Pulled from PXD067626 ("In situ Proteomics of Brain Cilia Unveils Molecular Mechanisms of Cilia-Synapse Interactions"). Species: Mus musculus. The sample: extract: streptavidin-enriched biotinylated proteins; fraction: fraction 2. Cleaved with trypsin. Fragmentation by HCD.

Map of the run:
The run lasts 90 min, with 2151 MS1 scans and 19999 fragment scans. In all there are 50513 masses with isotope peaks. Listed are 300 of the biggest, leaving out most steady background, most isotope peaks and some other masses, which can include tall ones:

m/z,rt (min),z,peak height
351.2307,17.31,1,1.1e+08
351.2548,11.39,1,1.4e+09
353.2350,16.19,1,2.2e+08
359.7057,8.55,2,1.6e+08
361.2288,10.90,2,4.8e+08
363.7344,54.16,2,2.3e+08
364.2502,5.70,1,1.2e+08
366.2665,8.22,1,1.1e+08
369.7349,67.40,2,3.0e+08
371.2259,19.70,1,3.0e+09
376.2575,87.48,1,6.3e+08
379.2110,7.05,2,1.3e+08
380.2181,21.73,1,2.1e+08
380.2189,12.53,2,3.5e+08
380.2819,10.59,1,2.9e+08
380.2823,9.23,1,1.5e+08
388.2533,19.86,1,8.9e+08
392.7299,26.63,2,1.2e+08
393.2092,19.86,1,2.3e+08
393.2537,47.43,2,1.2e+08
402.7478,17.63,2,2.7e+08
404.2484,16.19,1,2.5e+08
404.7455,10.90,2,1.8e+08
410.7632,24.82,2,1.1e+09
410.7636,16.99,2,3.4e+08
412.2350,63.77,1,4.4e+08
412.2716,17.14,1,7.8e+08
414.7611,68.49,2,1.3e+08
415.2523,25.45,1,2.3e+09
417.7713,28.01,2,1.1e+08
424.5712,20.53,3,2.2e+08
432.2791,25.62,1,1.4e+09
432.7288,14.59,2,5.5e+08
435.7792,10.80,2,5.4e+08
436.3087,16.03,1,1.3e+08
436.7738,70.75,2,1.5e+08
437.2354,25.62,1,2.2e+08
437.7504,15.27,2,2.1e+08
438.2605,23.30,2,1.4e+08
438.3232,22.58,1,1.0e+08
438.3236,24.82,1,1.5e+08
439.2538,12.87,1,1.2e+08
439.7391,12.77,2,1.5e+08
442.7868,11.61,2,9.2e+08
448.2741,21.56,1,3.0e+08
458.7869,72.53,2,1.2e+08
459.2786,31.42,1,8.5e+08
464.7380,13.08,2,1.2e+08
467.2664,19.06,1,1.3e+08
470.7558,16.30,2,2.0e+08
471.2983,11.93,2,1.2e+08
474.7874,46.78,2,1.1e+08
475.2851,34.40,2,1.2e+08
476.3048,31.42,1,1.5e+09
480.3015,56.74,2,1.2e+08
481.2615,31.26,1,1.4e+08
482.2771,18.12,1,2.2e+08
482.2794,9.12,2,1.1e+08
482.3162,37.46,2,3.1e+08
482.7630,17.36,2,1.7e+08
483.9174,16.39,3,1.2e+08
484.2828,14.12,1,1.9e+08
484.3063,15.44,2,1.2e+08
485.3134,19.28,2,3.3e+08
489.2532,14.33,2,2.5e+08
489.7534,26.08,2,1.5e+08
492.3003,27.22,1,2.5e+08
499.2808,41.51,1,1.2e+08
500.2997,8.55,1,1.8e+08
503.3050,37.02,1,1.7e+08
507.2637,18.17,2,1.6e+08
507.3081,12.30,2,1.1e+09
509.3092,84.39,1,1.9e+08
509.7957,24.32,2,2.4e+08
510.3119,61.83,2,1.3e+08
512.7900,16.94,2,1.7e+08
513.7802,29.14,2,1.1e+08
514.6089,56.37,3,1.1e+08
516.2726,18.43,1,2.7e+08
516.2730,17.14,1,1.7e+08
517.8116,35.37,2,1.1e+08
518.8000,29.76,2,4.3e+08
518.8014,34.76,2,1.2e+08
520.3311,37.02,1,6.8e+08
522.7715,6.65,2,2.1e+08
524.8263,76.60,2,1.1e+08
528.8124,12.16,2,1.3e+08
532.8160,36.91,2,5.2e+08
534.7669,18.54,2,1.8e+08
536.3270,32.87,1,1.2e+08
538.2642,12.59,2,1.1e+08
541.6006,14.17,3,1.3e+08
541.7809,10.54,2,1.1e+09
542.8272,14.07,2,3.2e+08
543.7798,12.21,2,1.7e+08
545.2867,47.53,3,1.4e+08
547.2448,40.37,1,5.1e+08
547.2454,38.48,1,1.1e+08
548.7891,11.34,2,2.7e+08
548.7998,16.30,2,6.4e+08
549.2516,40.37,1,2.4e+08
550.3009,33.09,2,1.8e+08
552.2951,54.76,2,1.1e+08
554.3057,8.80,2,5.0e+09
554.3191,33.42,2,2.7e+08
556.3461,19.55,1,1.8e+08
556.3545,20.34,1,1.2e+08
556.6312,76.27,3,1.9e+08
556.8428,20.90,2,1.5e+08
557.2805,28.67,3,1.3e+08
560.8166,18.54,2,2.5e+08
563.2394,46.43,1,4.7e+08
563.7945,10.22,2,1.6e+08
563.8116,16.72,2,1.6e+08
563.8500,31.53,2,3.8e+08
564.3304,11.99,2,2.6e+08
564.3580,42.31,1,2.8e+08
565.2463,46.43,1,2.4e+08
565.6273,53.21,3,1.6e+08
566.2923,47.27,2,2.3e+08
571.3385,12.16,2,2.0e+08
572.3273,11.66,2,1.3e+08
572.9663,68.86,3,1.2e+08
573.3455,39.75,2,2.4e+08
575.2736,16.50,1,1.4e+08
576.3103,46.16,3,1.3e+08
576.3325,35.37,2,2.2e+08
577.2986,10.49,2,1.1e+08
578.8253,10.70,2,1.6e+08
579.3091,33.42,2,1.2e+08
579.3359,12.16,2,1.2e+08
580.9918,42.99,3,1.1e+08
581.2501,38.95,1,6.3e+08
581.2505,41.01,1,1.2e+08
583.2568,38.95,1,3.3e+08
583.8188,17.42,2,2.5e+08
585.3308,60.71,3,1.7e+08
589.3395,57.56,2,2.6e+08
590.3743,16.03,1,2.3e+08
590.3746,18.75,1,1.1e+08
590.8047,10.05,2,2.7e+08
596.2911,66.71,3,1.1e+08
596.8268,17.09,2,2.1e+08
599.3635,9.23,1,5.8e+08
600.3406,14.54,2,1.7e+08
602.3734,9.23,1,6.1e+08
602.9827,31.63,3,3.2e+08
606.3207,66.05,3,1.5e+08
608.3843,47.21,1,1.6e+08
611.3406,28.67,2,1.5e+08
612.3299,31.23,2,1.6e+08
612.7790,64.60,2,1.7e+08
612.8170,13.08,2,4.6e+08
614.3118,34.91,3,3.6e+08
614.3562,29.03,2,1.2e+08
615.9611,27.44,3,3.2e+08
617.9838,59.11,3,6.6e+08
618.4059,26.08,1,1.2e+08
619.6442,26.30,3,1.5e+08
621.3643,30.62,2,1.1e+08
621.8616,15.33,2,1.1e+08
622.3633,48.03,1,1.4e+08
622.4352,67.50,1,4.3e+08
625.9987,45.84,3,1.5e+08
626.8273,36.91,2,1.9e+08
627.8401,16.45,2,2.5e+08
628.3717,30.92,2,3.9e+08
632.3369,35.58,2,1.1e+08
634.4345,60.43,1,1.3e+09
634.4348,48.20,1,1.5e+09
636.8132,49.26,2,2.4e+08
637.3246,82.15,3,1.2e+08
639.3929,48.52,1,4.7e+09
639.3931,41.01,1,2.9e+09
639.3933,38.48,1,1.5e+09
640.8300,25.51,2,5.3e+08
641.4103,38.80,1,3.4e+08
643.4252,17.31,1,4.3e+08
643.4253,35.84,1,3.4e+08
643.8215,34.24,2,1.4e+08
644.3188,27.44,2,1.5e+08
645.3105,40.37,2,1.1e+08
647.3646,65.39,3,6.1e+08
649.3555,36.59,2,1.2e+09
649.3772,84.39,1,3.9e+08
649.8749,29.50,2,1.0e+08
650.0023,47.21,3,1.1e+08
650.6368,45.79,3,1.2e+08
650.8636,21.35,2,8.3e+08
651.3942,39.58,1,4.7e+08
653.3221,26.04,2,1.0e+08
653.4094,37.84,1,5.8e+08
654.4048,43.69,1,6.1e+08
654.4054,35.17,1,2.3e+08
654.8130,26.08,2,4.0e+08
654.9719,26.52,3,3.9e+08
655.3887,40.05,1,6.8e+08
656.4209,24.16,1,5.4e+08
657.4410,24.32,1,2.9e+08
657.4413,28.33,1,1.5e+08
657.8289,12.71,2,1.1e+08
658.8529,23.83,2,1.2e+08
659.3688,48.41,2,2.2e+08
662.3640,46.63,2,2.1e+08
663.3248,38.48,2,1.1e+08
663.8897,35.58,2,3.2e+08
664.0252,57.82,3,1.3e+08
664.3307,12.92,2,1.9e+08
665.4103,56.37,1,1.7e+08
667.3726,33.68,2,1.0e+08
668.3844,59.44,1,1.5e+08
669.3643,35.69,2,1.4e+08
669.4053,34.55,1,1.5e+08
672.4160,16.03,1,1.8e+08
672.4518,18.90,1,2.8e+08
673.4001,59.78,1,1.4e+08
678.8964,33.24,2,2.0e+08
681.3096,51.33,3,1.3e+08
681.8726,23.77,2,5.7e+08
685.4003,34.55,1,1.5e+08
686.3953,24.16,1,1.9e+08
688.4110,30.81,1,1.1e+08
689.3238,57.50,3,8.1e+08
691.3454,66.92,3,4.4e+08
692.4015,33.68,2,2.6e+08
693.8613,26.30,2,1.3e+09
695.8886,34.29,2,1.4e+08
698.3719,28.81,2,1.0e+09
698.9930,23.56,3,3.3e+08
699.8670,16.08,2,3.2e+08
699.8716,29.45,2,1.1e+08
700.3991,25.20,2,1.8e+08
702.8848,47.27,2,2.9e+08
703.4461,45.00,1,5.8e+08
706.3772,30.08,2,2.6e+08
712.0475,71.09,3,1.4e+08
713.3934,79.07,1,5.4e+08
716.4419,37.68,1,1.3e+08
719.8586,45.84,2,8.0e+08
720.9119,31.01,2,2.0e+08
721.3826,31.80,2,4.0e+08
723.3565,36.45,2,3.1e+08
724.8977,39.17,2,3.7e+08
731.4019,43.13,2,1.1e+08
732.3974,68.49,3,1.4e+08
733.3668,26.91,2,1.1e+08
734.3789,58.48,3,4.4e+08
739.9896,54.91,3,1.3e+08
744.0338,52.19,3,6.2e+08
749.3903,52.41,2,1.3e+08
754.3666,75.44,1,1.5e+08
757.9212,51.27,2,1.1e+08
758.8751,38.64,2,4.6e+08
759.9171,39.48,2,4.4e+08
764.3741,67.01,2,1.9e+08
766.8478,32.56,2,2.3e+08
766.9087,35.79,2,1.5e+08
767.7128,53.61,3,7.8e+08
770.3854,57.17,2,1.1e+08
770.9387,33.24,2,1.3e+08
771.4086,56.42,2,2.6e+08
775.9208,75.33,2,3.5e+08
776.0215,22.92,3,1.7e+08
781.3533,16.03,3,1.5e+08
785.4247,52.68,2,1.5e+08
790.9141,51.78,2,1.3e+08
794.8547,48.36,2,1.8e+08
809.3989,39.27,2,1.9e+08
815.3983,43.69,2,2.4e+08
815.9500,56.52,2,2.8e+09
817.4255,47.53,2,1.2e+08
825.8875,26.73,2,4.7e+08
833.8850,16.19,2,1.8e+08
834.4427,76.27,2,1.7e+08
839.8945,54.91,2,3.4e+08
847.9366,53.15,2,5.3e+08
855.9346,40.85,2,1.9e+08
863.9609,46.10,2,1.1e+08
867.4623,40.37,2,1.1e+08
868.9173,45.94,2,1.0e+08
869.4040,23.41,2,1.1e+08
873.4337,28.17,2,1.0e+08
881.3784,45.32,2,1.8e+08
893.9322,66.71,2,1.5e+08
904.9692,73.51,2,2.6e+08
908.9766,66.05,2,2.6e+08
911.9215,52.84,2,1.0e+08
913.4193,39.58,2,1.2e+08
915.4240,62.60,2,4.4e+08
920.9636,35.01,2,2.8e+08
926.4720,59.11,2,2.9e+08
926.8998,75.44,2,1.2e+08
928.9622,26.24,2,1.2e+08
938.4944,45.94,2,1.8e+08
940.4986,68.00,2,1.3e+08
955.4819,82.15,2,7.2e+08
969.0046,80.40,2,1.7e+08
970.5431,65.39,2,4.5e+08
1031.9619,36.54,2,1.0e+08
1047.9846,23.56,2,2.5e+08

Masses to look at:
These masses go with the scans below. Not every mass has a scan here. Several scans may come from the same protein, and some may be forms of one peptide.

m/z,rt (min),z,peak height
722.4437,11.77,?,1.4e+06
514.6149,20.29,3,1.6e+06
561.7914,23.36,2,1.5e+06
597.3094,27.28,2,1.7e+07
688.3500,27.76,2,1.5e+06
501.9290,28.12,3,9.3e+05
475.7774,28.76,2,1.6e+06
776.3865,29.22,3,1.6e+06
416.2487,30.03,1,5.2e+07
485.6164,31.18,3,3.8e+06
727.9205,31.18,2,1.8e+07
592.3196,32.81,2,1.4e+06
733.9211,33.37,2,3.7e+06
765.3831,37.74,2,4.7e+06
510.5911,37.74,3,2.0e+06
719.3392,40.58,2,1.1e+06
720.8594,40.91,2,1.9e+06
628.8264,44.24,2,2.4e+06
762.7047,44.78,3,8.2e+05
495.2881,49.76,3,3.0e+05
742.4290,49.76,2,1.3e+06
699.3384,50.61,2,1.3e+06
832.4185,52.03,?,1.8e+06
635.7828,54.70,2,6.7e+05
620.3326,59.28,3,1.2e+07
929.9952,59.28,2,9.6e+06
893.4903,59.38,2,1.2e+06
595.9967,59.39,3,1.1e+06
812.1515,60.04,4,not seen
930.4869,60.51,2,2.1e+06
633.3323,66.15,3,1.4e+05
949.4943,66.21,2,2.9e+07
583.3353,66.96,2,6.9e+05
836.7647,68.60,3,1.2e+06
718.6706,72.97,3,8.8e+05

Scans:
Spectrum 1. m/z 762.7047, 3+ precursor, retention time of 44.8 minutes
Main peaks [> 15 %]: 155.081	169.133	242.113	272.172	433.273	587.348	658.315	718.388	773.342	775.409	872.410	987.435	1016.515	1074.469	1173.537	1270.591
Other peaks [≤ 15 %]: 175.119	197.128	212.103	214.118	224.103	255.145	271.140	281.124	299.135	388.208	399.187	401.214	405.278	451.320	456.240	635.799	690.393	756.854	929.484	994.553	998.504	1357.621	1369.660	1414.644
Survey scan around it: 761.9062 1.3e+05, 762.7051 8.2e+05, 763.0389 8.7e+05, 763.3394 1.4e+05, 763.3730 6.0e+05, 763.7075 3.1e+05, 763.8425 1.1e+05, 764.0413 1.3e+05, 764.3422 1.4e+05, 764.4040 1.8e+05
Best match: (+304.21)-QPGMGPGSPVSDVDQEEPR
Confidence: 99%
Identified fragments:
internal-PG 155.081
internal-PV-CO 169.133
y1 175.119
internal-PV 197.128
internal-GPG 212.103
internal-PGS-H2O 224.103
internal-PGS 242.113
y2-NH3 255.145
y2 272.172
internal-GPGS 299.135
internal-PVSD 399.187
y3 401.214
a1 405.278
b1 433.273
b3 587.348
y11++ 635.799
y5 658.315
a4 690.393
b4 718.388
y6 773.342
b5 775.409
y7 872.410
b7 929.484
y8 987.435
b8-H2O 998.504
b8 1016.515
y9 1074.469
y10 1173.537
y11 1270.591
y12 1357.621
y13 1414.644

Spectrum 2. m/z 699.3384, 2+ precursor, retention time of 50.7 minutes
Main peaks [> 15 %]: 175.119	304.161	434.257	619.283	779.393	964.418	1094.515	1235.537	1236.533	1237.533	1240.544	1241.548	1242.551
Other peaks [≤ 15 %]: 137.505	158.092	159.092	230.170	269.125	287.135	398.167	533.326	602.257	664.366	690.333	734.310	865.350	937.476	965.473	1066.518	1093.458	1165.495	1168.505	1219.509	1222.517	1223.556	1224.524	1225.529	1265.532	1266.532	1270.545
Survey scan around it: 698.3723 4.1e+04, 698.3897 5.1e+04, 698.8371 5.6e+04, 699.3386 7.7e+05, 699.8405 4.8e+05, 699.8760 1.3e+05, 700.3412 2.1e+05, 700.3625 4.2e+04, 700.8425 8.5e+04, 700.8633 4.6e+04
Best match: (+304.21)-EVMDWEER
Confidence: 99%
Identified fragments:
y1-NH3 158.092
imm(W) 159.092
y1 175.119
y2-NH3 287.135
y2 304.161
b1 434.257
b2 533.326
y4-NH3 602.257
y4 619.283
b3 664.366
precursor-H2O++ 690.333
y5 734.310
b4 779.393
y6 865.350
a5 937.476
y7 964.418
b5 965.473
a6 1066.518
b6 1094.515
b7 1223.556

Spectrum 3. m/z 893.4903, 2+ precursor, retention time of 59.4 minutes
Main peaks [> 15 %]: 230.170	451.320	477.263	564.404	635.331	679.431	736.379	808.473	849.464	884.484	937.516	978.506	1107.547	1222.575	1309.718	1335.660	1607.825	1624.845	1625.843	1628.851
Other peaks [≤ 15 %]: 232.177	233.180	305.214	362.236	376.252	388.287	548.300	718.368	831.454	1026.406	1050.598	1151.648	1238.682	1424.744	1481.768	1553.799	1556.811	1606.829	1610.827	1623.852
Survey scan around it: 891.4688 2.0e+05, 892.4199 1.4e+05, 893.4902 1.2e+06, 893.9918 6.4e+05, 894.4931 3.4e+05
Best match: (+304.21)-GDASTLEEDLK(+304.21)
Confidence: 99%
Identified fragments:
whole tag 305.214
b1 362.236
y1 451.320
b2 477.263
b3 548.300
y2 564.404
b4 635.331
y3 679.431
b5-H2O 718.368
b5 736.379
y4 808.473
b6-H2O 831.454
b6 849.464
precursor-H2O++ 884.484
y5 937.516
b7 978.506
y6 1050.598
b8 1107.547
y7 1151.648
b9 1222.575
y8 1238.682
y9 1309.718
b10 1335.660
y10 1424.744

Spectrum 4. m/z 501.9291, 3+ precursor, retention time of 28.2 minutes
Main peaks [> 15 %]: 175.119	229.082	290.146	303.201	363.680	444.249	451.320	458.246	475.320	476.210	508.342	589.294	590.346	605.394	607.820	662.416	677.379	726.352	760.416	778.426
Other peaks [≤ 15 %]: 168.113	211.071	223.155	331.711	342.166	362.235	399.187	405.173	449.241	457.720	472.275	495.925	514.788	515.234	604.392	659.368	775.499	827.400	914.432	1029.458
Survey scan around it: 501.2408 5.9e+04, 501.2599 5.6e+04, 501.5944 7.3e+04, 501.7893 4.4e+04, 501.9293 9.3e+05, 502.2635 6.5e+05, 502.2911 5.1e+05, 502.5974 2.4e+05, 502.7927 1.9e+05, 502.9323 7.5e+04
Best match: (+304.21)-GLN(+0.98)STHIADDR
Confidence: 99%
Identified fragments:
y1 175.119
y2 290.146
b1 362.235
y6++ 363.680
y3 405.173
b6-H2O++ 449.241
y8++ 457.720
b6++ 458.246
b2 475.320
y4 476.210
precursor-H2O+++ 495.925
b7++ 514.788
y9++ 515.234
y5 589.294
b3 590.346
b9++ 607.820
b4-H2O 659.368
b4 677.379
y6 726.352
b5-H2O 760.416
b5 778.426
y7 827.400
y8 914.432
y9 1029.458

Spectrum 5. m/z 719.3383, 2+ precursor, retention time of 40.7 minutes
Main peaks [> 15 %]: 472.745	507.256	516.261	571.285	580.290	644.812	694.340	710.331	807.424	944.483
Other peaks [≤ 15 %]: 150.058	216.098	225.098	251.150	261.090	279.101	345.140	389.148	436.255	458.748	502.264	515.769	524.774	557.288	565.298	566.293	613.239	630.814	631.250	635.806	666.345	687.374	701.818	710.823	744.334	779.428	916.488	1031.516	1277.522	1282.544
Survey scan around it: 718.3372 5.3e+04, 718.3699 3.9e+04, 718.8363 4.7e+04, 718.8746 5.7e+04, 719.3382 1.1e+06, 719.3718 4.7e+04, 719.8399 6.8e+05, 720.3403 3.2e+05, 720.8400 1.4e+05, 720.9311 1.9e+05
Best match: (+304.21)-MEELHSQEM
Confidence: 99%
Identified fragments:
y1 150.058
internal-SQ 216.098
internal-HS 225.098
internal-LH 251.150
y2-H2O 261.090
y2 279.101
internal-SQE 345.140
y3-H2O 389.148
b1 436.255
b5++ 472.745
b6-H2O++ 507.256
b6++ 516.261
b2 565.298
b7-H2O++ 571.285
b7++ 580.290
y5-H2O 613.239
y5 631.250
b8-H2O++ 635.806
b8++ 644.812
a3 666.345
b3 694.340
precursor-H2O++ 710.331
precursor-NH3++ 710.823
y6 744.334
a4 779.428
b4 807.424
a5 916.488
b5 944.483
b6 1031.516

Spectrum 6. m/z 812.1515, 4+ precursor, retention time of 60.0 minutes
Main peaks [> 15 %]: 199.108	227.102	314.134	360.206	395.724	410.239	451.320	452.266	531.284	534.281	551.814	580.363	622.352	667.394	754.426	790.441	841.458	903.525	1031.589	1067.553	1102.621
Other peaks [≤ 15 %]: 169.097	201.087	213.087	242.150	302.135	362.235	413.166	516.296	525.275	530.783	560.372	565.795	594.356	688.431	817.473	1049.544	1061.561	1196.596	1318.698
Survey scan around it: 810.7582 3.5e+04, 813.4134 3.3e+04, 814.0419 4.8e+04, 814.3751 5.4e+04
Best match: (+304.21)-GPYPALQASETAEETEAEPESSSEK(+304.21)
Confidence: 99%
Identified fragments:
internal-PA 169.097
internal-EP-CO 199.108
internal-AE 201.087
internal-EP 227.102
internal-LQ 242.150
internal-ETA 302.135
internal-PES 314.134
b1 362.235
internal-PALQ 410.239
y1 451.320
y7-H2O++ 525.275
y7++ 534.281
y2 580.363
a3 594.356
b3 622.352
y3 667.394
y4 754.426
b5 790.441
y5 841.458
b6 903.525
b7 1031.589
y7-H2O 1049.544
y7 1067.553
b8 1102.621
y8 1196.596
b10 1318.698

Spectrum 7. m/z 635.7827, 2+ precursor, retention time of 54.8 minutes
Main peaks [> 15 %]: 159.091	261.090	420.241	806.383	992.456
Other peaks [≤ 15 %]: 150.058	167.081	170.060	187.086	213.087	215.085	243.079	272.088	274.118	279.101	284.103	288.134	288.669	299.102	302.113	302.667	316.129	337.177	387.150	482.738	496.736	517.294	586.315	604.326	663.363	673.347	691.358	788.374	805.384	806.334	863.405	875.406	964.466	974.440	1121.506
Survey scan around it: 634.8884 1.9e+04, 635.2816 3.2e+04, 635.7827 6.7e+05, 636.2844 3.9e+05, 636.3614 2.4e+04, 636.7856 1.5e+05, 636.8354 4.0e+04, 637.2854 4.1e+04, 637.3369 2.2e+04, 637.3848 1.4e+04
Best match: (+304.21)-DPSSDWEM
Confidence: 99%
Identified fragments:
y1 150.058
imm(W) 159.091
y2-H2O 261.090
internal-DW-CO 274.118
y2 279.101
internal-WE-CO 288.134
internal-DW 302.113
internal-WE 316.129
internal-PSSD 387.150
b1 420.241
b2 517.294
b3-H2O 586.315
b3 604.326
a4 663.363
b4-H2O 673.347
b4 691.358
b5-H2O 788.374
b5 806.383
a6 964.466
b6 992.456
b7 1121.506

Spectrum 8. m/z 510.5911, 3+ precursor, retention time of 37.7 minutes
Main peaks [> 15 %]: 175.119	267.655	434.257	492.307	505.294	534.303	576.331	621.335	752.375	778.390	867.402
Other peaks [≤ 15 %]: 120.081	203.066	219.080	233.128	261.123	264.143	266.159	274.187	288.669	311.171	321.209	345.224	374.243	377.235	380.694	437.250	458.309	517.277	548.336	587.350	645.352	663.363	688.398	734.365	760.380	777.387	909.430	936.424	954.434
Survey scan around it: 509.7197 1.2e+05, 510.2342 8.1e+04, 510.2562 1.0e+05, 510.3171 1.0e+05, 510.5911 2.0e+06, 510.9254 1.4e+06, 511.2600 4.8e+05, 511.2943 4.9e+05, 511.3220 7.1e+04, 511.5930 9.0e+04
Best match: (+304.21)-EAASDMSPYVR
Confidence: 99%
Identified fragments:
y1 175.119
internal-SD 203.066
internal-MS 219.080
internal-PY-CO 233.128
internal-PY 261.123
y4++ 267.655
y2 274.187
y5++ 311.171
b1 434.257
y3 437.250
b2 505.294
y4-NH3 517.277
y4 534.303
a3 548.336
b3 576.331
y5 621.335
b4-H2O 645.352
b4 663.363
y6-H2O 734.365
y6 752.375
b5-H2O 760.380
b5 778.390
y7 867.402
b6 909.430
y8-H2O 936.424
y8 954.434

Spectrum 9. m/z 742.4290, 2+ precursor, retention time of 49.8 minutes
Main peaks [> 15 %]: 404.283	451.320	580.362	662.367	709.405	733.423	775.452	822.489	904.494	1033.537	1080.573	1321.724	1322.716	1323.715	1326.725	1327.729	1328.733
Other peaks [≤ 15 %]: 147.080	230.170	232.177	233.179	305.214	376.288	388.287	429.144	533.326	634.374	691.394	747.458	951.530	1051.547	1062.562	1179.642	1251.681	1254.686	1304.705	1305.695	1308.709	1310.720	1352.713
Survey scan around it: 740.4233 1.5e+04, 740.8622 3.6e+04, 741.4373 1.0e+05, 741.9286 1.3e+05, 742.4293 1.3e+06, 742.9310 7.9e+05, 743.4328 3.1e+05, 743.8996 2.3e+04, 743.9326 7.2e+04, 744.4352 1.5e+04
Best match: (+304.21)-VEELEEK(+304.21)
Confidence: 99%
Identified fragments:
whole tag 305.214
a1 376.288
b1 404.283
y1 451.320
b2 533.326
y2 580.362
a3 634.374
b3 662.367
y3-H2O 691.394
y3 709.405
precursor-H2O++ 733.423
a4 747.458
b4 775.452
y4 822.489
b5 904.494
y5 951.530
b6 1033.537
y6-H2O 1062.562
y6 1080.573

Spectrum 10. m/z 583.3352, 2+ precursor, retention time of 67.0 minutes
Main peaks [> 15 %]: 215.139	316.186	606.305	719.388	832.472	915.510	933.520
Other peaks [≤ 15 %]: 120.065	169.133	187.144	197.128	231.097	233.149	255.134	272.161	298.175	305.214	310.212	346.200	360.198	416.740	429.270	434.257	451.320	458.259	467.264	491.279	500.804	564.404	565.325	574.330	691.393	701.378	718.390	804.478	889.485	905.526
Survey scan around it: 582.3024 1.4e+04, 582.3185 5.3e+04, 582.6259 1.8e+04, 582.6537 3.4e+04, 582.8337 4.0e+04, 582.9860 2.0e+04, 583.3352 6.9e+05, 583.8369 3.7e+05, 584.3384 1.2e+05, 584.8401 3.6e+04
Best match: (+304.21)-EGDIITLT
Confidence: 85%
Could also be: (+304.21)-EGDLITLT (15%)
Identified fragments (top candidate):
y1 120.065
y2-H2O 215.139
y2 233.149
whole tag 305.214
y3-H2O 316.186
y4-H2O 429.270
b1 434.257
b2 491.279
precursor-H2O++ 574.330
b3 606.305
a4 691.393
b4-H2O 701.378
b4 719.388
a5 804.478
b5 832.472
a6 905.526
b6-H2O 915.510
b6 933.520

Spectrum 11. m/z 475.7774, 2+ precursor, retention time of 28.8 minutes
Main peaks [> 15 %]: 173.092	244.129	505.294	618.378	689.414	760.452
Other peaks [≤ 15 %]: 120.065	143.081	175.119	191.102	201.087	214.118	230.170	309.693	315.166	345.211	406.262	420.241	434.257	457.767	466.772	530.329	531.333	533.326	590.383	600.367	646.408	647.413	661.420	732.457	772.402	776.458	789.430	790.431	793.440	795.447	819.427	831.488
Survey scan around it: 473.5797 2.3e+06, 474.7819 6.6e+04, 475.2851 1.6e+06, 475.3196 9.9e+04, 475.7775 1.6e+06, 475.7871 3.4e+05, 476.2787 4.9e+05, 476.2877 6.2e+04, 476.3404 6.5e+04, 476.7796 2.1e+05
Best match: (+304.21)-EAIAAAT
Confidence: 50%
Could also be: (+304.21)-EALAAAT (50%)
Identified fragments (top candidate):
y1 120.065
internal-AA 143.081
y2-H2O 173.092
y2 191.102
internal-AAA 214.118
y3-H2O 244.129
y4-H2O 315.166
a1 406.262
b1 434.257
precursor-H2O++ 466.772
b2 505.294
a3 590.383
b3-H2O 600.367
b3 618.378
a4 661.420
b4 689.414
a5 732.457
b5 760.452
b6 831.488

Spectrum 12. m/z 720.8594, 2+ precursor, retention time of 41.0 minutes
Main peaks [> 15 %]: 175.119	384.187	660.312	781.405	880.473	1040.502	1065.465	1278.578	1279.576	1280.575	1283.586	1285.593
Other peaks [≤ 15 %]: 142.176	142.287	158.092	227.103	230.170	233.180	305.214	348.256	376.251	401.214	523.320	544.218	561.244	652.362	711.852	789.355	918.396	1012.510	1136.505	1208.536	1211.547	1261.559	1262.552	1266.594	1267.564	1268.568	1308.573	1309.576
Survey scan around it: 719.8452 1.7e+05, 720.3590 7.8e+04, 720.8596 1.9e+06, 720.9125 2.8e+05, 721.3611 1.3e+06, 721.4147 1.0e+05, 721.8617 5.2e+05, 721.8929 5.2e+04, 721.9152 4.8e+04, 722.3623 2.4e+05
Best match: (+304.21)-AFEEVC(+57.02)PER
Confidence: 99%
Identified fragments:
y1-NH3 158.092
y1 175.119
whole tag 305.214
a1 348.256
b1 376.251
y3-NH3 384.187
y3 401.214
b2 523.320
y4-NH3 544.218
y4 561.244
b3 652.362
y5 660.312
precursor-H2O++ 711.852
b4 781.405
y6 789.355
b5 880.473
y7 918.396
a6 1012.510
b6 1040.502
y8 1065.465
b8 1266.594

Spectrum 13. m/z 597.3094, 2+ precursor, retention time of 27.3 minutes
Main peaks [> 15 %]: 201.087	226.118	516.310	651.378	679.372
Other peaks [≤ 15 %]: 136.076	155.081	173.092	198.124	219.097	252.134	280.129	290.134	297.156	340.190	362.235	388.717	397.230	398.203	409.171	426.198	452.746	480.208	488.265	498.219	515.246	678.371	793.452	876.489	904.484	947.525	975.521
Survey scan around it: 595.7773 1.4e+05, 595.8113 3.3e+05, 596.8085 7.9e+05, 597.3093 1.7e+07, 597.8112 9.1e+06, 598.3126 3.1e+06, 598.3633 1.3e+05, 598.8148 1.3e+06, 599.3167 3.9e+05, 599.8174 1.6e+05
Best match: (+304.21)-GPGYPQAEA
Confidence: 99%
Identified fragments:
imm(Y) 136.076
internal-PG 155.081
internal-PQ-CO 198.124
y2-H2O 201.087
y2 219.097
internal-PQ 226.118
y3 290.134
internal-PQA 297.156
b1 362.235
internal-PQAE 426.198
y5-NH3 498.219
y5 515.246
b3 516.310
a4 651.378
b4 679.372
a6 876.489
b6 904.484
a7 947.525
b7 975.521

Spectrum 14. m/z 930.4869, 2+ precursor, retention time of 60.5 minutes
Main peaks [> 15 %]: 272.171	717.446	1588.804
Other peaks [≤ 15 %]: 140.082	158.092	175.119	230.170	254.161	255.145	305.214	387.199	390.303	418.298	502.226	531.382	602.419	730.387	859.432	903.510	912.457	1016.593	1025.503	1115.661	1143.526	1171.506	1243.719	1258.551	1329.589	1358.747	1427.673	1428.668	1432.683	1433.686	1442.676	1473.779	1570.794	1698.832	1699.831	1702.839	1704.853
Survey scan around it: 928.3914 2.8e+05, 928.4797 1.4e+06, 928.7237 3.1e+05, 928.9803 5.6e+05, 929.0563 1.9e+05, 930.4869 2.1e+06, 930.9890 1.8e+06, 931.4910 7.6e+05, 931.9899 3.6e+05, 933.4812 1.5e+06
Best match: (+304.21)-ILAN(+0.98)GEIVQDDDPR
Confidence: 99%
Identified fragments:
y1-NH3 158.092
y1 175.119
y2-H2O 254.161
y2-NH3 255.145
y2 272.171
whole tag 305.214
y3 387.199
a1 390.303
b1 418.298
y4 502.226
b2 531.382
b3 602.419
b4 717.446
b6 903.510
b7 1016.593
b8 1115.661
y10 1143.526
b9 1243.719
y11 1258.551
y12 1329.589
b10 1358.747
y13 1442.676
b11 1473.779
b12-H2O 1570.794
b12 1588.804

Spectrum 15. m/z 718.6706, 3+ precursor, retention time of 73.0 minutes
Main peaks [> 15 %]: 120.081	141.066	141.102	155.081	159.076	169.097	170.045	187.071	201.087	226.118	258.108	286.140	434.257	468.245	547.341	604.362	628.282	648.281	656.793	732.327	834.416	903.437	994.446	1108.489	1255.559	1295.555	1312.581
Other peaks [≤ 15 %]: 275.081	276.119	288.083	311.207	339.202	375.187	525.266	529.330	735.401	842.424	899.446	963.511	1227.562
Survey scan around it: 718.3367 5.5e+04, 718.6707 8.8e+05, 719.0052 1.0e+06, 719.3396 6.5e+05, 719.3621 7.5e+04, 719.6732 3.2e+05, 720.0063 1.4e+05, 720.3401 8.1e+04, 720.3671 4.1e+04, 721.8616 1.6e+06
Best match: (+304.21)-ELGDDC(+57.02)NFGPALGEVGEA
Confidence: 99%
Identified fragments:
imm(F) 120.081
internal-PA-CO 141.102
internal-GP 155.081
internal-GE-CO 159.076
internal-PA 169.097
internal-GE 187.071
y2-H2O 201.087
internal-GPA 226.118
y3-H2O 258.108
internal-C(+57.02)N 275.081
y3 276.119
internal-LGD 286.140
internal-GDD 288.083
internal-GPAL 339.202
y4 375.187
b1 434.257
internal-PALGE 468.245
b2-H2O 529.330
b2 547.341
b3 604.362
b5 834.416
y9 842.424
y10 899.446
b6 994.446
b7 1108.489
a8 1227.562
b8 1255.559
b9-NH3 1295.555
b9 1312.581

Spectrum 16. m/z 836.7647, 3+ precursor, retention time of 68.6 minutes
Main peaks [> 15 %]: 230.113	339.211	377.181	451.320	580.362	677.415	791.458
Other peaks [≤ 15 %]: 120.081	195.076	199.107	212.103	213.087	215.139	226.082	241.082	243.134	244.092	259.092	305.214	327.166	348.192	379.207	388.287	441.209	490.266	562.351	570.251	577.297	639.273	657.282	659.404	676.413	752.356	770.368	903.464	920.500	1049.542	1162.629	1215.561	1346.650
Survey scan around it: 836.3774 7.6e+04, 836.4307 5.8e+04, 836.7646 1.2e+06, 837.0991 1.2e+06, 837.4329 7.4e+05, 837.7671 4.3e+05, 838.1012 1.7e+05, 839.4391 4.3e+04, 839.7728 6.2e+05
Best match: TQFLSPTQNESLLEENPEK(+304.21)
Confidence: 99%
Identified fragments:
imm(F) 120.081
internal-PT 199.107
b2-H2O 212.103
b2-NH3 213.087
internal-LE-CO 215.139
internal-NE-H2O 226.082
b2 230.113
internal-EE-H2O 241.082
internal-LE 243.134
internal-NE 244.092
internal-EE 259.092
whole tag 305.214
internal-PTQ 327.166
y3++ 339.211
internal-FLS 348.192
b3 377.181
internal-PTQN 441.209
y1 451.320
b4 490.266
y2-H2O 562.351
internal-PTQNE 570.251
b5 577.297
y2 580.362
internal-PTQNES 657.282
y3-H2O 659.404
y3 677.415
y4 791.458
b8 903.464
y5 920.500
y6 1049.542
y7 1162.629
b11-H2O 1215.561
b12 1346.650

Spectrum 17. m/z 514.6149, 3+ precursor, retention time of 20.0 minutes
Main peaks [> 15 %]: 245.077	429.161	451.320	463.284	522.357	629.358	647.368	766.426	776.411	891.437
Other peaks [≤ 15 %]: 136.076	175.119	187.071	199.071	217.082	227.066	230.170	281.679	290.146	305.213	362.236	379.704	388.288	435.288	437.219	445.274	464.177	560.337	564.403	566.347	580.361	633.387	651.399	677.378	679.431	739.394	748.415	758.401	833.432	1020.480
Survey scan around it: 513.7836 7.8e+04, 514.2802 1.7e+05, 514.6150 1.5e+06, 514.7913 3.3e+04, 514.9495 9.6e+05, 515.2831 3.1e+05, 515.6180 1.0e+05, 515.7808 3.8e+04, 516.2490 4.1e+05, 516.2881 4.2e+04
Best match: (+304.21)-GTPSEDEAK(+304.21)
Confidence: 99%
Identified fragments:
internal-SE-H2O 199.071
internal-SE 217.082
internal-ED-H2O 227.066
internal-ED 245.077
whole tag 305.213
b1 362.236
internal-PSED 429.161
a2 435.288
b2-H2O 445.274
y1 451.320
b2 463.284
y2 522.357
b3 560.337
b4-H2O 629.358
y3-H2O 633.387
b4 647.368
y3 651.399
y4-H2O 748.415
b5-H2O 758.401
y4 766.426
b5 776.411
b6 891.437
b7 1020.480

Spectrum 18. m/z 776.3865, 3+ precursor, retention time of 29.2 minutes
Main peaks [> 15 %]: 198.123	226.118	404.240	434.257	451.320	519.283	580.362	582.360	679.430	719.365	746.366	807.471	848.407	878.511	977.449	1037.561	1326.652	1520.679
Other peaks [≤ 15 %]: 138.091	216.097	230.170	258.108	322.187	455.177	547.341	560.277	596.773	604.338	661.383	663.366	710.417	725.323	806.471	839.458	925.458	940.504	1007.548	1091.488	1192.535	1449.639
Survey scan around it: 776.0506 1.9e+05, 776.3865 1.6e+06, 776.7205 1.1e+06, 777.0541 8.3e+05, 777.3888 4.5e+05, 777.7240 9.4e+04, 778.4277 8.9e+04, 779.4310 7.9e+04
Best match: (+304.21)-GQNDEENTQEAPQMK(+304.21)
Confidence: 99%
Identified fragments:
internal-PQ-CO 198.123
internal-NT 216.097
internal-PQ 226.118
internal-QE 258.108
y4++ 404.240
y1 451.320
y2 582.360
b3 604.338
y3 710.417
b4 719.365
y4 807.471
b5 848.407
y5 878.511
b6 977.449
y6 1007.548
b7 1091.488
b8 1192.535
b10 1449.639
b11 1520.679

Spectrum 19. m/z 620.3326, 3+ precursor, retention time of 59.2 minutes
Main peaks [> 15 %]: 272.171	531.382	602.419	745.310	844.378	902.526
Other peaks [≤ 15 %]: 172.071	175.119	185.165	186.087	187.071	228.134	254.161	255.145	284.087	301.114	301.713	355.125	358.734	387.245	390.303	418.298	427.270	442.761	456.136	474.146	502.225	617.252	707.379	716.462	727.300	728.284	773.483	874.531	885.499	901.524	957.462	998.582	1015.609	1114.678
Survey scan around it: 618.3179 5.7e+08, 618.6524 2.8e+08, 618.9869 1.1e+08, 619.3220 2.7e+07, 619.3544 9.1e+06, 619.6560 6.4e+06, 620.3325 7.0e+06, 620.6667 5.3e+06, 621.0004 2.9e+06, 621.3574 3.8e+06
Relative to scan 14, the neutral mass is about 0.98 Da lighter. The peaks in common include scan 14's b1, b2, b3, y1, y2 and y4. Shifted by that mass: scan 14's b4 to 716.462, b6 to 902.526, b7 to 1015.609, b8 to 1114.678.
Best match: (+304.21)-ILANGEIVQDDDPR
Confidence: 99%
Identified fragments:
internal-NG 172.071
y1 175.119
internal-AN 186.087
internal-GE 187.071
internal-VQ 228.134
y2-H2O 254.161
y2-NH3 255.145
y2 272.171
internal-NGE 301.114
a1 390.303
b1 418.298
internal-QDDD 474.146
y4 502.225
b2 531.382
b3 602.419
y5 617.252
b4 716.462
y6-H2O 727.300
y6-NH3 728.284
y6 745.310
b5 773.483
y7 844.378
a6 874.531
b6-NH3 885.499
b6 902.526
y8 957.462
b7-NH3 998.582
b7 1015.609
b8 1114.678

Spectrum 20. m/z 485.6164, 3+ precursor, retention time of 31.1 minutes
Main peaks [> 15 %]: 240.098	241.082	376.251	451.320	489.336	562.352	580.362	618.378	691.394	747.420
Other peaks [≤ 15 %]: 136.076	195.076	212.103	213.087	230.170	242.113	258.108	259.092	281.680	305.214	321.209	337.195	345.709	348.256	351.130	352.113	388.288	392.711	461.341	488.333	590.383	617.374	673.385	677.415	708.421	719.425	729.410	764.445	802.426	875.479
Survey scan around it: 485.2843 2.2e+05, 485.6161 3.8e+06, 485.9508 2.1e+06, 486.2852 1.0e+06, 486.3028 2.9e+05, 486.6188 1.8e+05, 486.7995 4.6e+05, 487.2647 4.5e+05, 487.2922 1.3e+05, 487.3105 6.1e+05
Best match: (+304.21)-ALEEQEK(+304.21)
Confidence: 99%
Identified fragments:
internal-EQ-H2O 240.098
internal-EE-H2O 241.082
internal-EQ 258.108
internal-EE 259.092
y2-H2O++ 281.680
whole tag 305.214
y3-H2O++ 345.709
a1 348.256
b1 376.251
y1 451.320
a2 461.341
b2 489.336
y2-H2O 562.352
y2 580.362
a3 590.383
b3 618.378
y3-NH3 691.394
y3 708.421
a4 719.425
b4-H2O 729.410
b4 747.420
b5 875.479

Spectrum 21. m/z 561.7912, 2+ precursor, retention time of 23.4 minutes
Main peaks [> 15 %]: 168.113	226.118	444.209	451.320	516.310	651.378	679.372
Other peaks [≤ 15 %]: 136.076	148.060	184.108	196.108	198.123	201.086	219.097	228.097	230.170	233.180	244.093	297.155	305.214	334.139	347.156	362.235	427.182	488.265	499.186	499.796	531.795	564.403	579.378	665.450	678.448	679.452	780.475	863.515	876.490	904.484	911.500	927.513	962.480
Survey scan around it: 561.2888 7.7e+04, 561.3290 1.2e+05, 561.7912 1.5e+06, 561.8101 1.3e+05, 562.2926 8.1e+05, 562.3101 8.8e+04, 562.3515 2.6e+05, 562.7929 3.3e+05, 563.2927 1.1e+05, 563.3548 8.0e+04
Compared with scan 13, this peptide measures about 71.04 Da lighter. Shared peaks include that scan's b1, b3, b4 and b6. Shifted by that mass: that scan's y2 to 148.060 (y1 here), y3 to 219.097 (y2 here), y5 to 444.209 (y4 here).
Best match: (+304.21)-GPGYPQAE
Confidence: 99%
Identified fragments:
imm(Y) 136.076
y1 148.060
internal-PQ-CO 198.123
y2-H2O 201.086
y2 219.097
internal-PQ 226.118
internal-PQA 297.155
whole tag 305.214
y3 347.156
b1 362.235
y4-NH3 427.182
y4 444.209
b3 516.310
a4 651.378
b4 679.372
a6 876.490
b6 904.484

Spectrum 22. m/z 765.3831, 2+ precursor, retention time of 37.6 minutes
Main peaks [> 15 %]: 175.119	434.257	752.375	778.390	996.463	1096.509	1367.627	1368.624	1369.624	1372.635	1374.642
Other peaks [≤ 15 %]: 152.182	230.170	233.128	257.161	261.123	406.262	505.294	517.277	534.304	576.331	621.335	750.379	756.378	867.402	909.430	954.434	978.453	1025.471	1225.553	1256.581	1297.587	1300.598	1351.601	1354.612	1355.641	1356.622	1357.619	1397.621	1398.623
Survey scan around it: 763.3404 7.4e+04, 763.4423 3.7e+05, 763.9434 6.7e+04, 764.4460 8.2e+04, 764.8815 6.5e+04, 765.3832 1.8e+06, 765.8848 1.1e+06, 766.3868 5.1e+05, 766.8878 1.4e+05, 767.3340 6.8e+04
The same neutral mass as scan 8, at another charge and at about the same time. The peaks in common include scan 8's b5, b6, y1, y4, y5, y6, y7 and y8.
Best match: (+304.21)-EAASDMSPYVR
Confidence: 99%
Identified fragments:
y1 175.119
internal-PY-CO 233.128
y2-NH3 257.161
internal-PY 261.123
a1 406.262
b1 434.257
b2 505.294
y4-NH3 517.277
y4 534.304
b3 576.331
y5 621.335
y6 752.375
precursor-H2O++ 756.378
b5 778.390
y7 867.402
b6 909.430
y8 954.434
b7-H2O 978.453
b7 996.463
y9 1025.471
y10 1096.509
b9 1256.581
b10 1355.641

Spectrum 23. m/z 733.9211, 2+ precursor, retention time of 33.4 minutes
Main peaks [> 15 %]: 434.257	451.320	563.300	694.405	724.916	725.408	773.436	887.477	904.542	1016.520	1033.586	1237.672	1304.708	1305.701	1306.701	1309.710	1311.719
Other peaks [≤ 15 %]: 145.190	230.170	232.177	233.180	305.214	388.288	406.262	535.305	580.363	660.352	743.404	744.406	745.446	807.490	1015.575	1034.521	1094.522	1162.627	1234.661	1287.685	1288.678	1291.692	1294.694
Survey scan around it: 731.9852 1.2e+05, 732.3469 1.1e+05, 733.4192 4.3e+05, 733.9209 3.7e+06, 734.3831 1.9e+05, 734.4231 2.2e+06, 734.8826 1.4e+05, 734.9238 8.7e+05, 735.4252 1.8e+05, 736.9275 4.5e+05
Best match: (+304.21)-EEPLNEK(+304.21)
Confidence: 99%
Identified fragments:
whole tag 305.214
a1 406.262
b1 434.257
y1 451.320
a2 535.305
b2 563.300
y2 580.363
b3 660.352
y3 694.405
precursor-H2O++ 724.916
precursor-NH3++ 725.408
a4 745.446
b4 773.436
y4 807.490
b5 887.477
y5 904.542
y6-H2O 1015.575
b6 1016.520
y6 1033.586

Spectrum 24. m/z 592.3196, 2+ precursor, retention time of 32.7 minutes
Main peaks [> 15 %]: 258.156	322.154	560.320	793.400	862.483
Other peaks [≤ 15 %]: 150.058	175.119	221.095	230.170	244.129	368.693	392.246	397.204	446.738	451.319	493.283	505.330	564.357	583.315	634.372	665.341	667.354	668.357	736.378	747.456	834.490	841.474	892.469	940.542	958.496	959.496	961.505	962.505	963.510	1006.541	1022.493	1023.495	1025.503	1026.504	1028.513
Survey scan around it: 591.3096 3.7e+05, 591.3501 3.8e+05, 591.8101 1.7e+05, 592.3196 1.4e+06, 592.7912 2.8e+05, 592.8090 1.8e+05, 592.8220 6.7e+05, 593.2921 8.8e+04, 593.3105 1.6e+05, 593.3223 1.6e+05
Best match: (+304.21)-SIELDM(+15.99)R
Confidence: 99%
Identified fragments:
y1 175.119
y2-CH4SO 258.156
y2 322.154
b1 392.246
b2 505.330
precursor-CH4SO++ 560.320
precursor-H2O++ 583.315
b3 634.372
b4 747.456
a5 834.490
b5 862.483

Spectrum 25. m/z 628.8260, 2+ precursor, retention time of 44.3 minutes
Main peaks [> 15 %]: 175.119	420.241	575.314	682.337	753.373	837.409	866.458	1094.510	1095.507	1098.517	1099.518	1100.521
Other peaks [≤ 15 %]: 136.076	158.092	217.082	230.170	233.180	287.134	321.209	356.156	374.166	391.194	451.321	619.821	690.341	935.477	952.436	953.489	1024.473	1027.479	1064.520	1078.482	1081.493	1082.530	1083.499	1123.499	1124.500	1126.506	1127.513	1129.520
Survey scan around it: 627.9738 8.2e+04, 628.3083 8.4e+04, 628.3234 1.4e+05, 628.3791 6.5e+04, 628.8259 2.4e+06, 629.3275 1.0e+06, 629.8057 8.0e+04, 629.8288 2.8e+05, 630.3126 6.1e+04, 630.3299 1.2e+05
Best match: (+304.21)-DFDALSER
Confidence: 99%
Identified fragments:
y1-NH3 158.092
y1 175.119
internal-SE 217.082
y2-NH3 287.134
y3-NH3 374.166
y3 391.194
b1 420.241
y5 575.314
precursor-H2O++ 619.821
b3 682.337
y6 690.341
b4 753.373
y7 837.409
b5 866.458
b6-H2O 935.477
b6 953.489
b7-H2O 1064.520
b7 1082.530

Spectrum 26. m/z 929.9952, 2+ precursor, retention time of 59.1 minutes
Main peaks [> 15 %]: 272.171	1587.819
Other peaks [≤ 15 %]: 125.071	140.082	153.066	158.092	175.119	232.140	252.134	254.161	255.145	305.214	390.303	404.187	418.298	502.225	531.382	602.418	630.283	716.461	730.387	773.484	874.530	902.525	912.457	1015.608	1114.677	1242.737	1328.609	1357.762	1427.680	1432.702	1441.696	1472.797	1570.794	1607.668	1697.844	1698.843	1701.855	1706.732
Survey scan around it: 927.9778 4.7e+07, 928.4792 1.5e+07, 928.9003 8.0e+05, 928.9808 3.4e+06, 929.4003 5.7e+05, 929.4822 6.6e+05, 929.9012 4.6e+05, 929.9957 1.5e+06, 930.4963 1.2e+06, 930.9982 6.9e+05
The same neutral mass as scan 19, in a different charge state and at about the same time. The peaks in common include that scan's b4, b5, b6, b7, b8, y1, y2 and y4.
Best match: (+304.21)-ILANGEIVQDDDPR
Confidence: 99%
Identified fragments:
y1-NH3 158.092
y1 175.119
y2-H2O 254.161
y2-NH3 255.145
y2 272.171
whole tag 305.214
a1 390.303
b1 418.298
y4 502.225
b2 531.382
b3 602.418
b4 716.461
b5 773.484
a6 874.530
b6 902.525
b7 1015.608
b8 1114.677
b9 1242.737
y12 1328.609
b10 1357.762
y13 1441.696
b11 1472.797
b12-NH3 1570.794
b12 1587.819

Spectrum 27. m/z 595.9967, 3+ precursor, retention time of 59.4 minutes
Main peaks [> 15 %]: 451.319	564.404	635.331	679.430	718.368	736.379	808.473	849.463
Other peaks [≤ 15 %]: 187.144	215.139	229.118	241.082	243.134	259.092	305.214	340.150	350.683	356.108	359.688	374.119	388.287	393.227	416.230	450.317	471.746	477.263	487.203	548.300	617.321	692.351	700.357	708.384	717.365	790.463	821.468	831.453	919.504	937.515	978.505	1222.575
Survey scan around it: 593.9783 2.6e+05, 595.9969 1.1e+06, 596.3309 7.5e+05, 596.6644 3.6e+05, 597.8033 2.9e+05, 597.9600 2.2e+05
The same neutral mass as scan 3, at another charge and at about the same time. Shared peaks include that scan's b6, b7, b9, y1, y2, y3, y4 and y5.
Best match: (+304.21)-GDASTLEEDLK(+304.21)
Confidence: 99%
Identified fragments:
internal-TL-CO 187.144
internal-TL 215.139
internal-DL 229.118
internal-EE-H2O 241.082
internal-LE 243.134
internal-EE 259.092
whole tag 305.214
internal-EED-H2O 356.108
internal-EED 374.119
y1 451.319
b2 477.263
internal-LEED 487.203
b3 548.300
y2 564.404
b4-H2O 617.321
b4 635.331
y3 679.430
a5 708.384
b5-H2O 718.368
b5 736.379
y4-H2O 790.463
y4 808.473
a6 821.468
b6-H2O 831.453
b6 849.463
y5-H2O 919.504
y5 937.515
b7 978.505
b9 1222.575

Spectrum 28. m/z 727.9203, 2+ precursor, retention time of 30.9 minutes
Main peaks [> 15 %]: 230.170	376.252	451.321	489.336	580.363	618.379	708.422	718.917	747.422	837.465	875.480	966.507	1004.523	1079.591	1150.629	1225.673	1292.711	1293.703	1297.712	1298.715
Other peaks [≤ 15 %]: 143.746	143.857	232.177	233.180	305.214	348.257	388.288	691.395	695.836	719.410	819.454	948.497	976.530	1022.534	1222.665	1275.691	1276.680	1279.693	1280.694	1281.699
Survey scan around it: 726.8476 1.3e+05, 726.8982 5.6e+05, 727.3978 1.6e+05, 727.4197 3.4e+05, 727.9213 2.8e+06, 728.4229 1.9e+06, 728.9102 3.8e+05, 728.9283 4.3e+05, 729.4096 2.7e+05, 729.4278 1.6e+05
The same neutral mass as scan 20, at another charge and at about the same time. Recurring here: that scan's b1, b2, b3, b4, b5, y1, y2 and y3.
Best match: (+304.21)-ALEEQEK(+304.21)
Confidence: 99%
Identified fragments:
whole tag 305.214
a1 348.257
b1 376.252
y1 451.321
b2 489.336
y2 580.363
b3 618.379
y3-NH3 691.395
y3 708.422
precursor-H2O++ 718.917
precursor-NH3++ 719.410
b4 747.422
y4-H2O 819.454
y4 837.465
b5 875.480
y5-H2O 948.497
y5 966.507
a6 976.530
b6 1004.523
y6 1079.591

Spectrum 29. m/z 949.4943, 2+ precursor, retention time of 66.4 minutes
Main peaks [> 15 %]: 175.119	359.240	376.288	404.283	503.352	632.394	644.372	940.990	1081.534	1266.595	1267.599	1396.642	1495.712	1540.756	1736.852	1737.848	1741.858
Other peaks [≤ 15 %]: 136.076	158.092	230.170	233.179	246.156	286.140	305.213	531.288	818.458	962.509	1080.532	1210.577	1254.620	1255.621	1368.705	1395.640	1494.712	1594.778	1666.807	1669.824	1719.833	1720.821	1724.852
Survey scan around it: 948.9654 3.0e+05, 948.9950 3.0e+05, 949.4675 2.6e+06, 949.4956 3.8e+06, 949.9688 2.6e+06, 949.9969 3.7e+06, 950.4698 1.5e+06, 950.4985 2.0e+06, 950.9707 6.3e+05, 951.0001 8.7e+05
Best match: (+304.21)-VVEGEGSYELGDLAR
Confidence: 99%
Identified fragments:
imm(Y) 136.076
y1-NH3 158.092
y1 175.119
y2 246.156
internal-VEG 286.140
whole tag 305.213
y3 359.240
a1 376.288
b1 404.283
b2 503.352
y5 531.288
b3 632.394
y6 644.372
b5 818.458
precursor-NH3++ 940.990
b7 962.509
y10 1080.532
b9 1254.620
y12 1266.595
y13 1395.640
y14 1494.712

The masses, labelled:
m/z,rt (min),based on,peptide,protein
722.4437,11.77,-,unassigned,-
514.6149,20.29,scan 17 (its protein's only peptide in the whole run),(+304.21)-GTPSEDEAK(+304.21),Syn3 (rests on one peptide)
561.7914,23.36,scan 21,(+304.21)-GPGYPQAE,Sh3gl2
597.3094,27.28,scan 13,(+304.21)-GPGYPQAEA,Sh3gl2
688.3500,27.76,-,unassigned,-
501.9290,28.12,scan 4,(+304.21)-GLN(+0.98)STHIADDR,Letmd1
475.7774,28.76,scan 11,(+304.21)-EAIAAAT (I or L uncertain),Bloc1s1 (or a close relative)
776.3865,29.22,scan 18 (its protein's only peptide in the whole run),(+304.21)-GQNDEENTQEAPQMK(+304.21),Macrod2 (rests on one peptide)
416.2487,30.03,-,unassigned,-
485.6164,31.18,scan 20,(+304.21)-ALEEQEK(+304.21),Arl13b (or a close relative)
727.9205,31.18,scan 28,(+304.21)-ALEEQEK(+304.21),Arl13b (or a close relative)
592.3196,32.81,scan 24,(+304.21)-SIELDM(+15.99)R,Bloc1s1
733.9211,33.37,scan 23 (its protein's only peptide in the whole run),(+304.21)-EEPLNEK(+304.21),Afg3l2 (rests on one peptide)
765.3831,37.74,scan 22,(+304.21)-EAASDMSPYVR,Ap3b2
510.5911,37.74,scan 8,(+304.21)-EAASDMSPYVR,Ap3b2
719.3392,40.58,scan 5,(+304.21)-MEELHSQEM,Sfpq
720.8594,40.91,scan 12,(+304.21)-AFEEVC(+57.02)PER,Ap3b2
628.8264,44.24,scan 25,(+304.21)-DFDALSER,Arl13b
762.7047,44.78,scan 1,(+304.21)-QPGMGPGSPVSDVDQEEPR,Plppr3
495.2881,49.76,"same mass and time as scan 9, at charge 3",(+304.21)-VEELEEK(+304.21),Fmnl1
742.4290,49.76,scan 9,(+304.21)-VEELEEK(+304.21),Fmnl1
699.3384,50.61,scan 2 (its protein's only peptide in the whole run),(+304.21)-EVMDWEER,Mapk9 (rests on one peptide)
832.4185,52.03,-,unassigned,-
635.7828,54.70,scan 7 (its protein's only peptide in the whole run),(+304.21)-DPSSDWEM,Cdc16 (rests on one peptide)
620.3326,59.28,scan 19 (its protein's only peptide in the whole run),(+304.21)-ILANGEIVQDDDPR,Fam241b (rests on one peptide)
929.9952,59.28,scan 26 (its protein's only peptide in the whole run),(+304.21)-ILANGEIVQDDDPR,Fam241b (rests on one peptide)
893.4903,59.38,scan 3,(+304.21)-GDASTLEEDLK(+304.21),Ddhd2
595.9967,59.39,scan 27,(+304.21)-GDASTLEEDLK(+304.21),Ddhd2
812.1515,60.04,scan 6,(+304.21)-GPYPALQASETAEETEAEPESSSEK(+304.21),Ddhd2
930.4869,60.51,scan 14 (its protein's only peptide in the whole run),(+304.21)-ILAN(+0.98)GEIVQDDDPR,Fam241b (rests on one peptide)
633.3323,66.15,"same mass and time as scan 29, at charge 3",(+304.21)-VVEGEGSYELGDLAR,Plppr3
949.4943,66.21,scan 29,(+304.21)-VVEGEGSYELGDLAR,Plppr3
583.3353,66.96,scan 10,(+304.21)-EGDIITLT,Sh3gl2 (or a close relative)
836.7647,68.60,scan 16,TQFLSPTQNESLLEENPEK(+304.21),Ap3b2
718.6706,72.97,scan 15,(+304.21)-ELGDDC(+57.02)NFGPALGEVGEA,Sh3gl2

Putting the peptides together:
- Scans 1 and 29: 2 peptides of Phospholipid phosphatase-related protein type 3 (Plppr3, Q7TPB0). These scans cover residues 612-626 and 634-652 of its 716 residues.
- Scans 3, 6 and 27: 2 peptides of Triacylglycerol hydrolase DDHD2 (Ddhd2, Q80Y98). These scans cover residues 385-395 and 593-617 of its 699 residues.
- Scans 8, 12, 16 and 22: 3 peptides of AP-3 complex subunit beta-2 (Ap3b2, Q9JME5). These scans cover residues 152-162, 205-213 and 249-267 of its 1082 residues.
- Scans 10, 13, 15 and 21: 4 peptides of Endophilin-A1 (Sh3gl2, Q62420). These scans cover residues 83-91, 103-120 and 313-320 of its 352 residues. 1 of the peptides could also come from a close relative.
- Scans 11 and 24: 2 peptides of Biogenesis of lysosome-related organelles complex 1 subunit 1 (Bloc1s1, O55102). These scans cover residues 26-32 and 100-106 of its 125 residues. 1 of the peptides could also come from a close relative.
- Scans 20, 25 and 28: 2 peptides of ADP-ribosylation factor-like protein 13B (Arl13b, Q640N2). These scans cover residues 193-200 and 210-216 of its 427 residues. 1 of the peptides could also come from a close relative.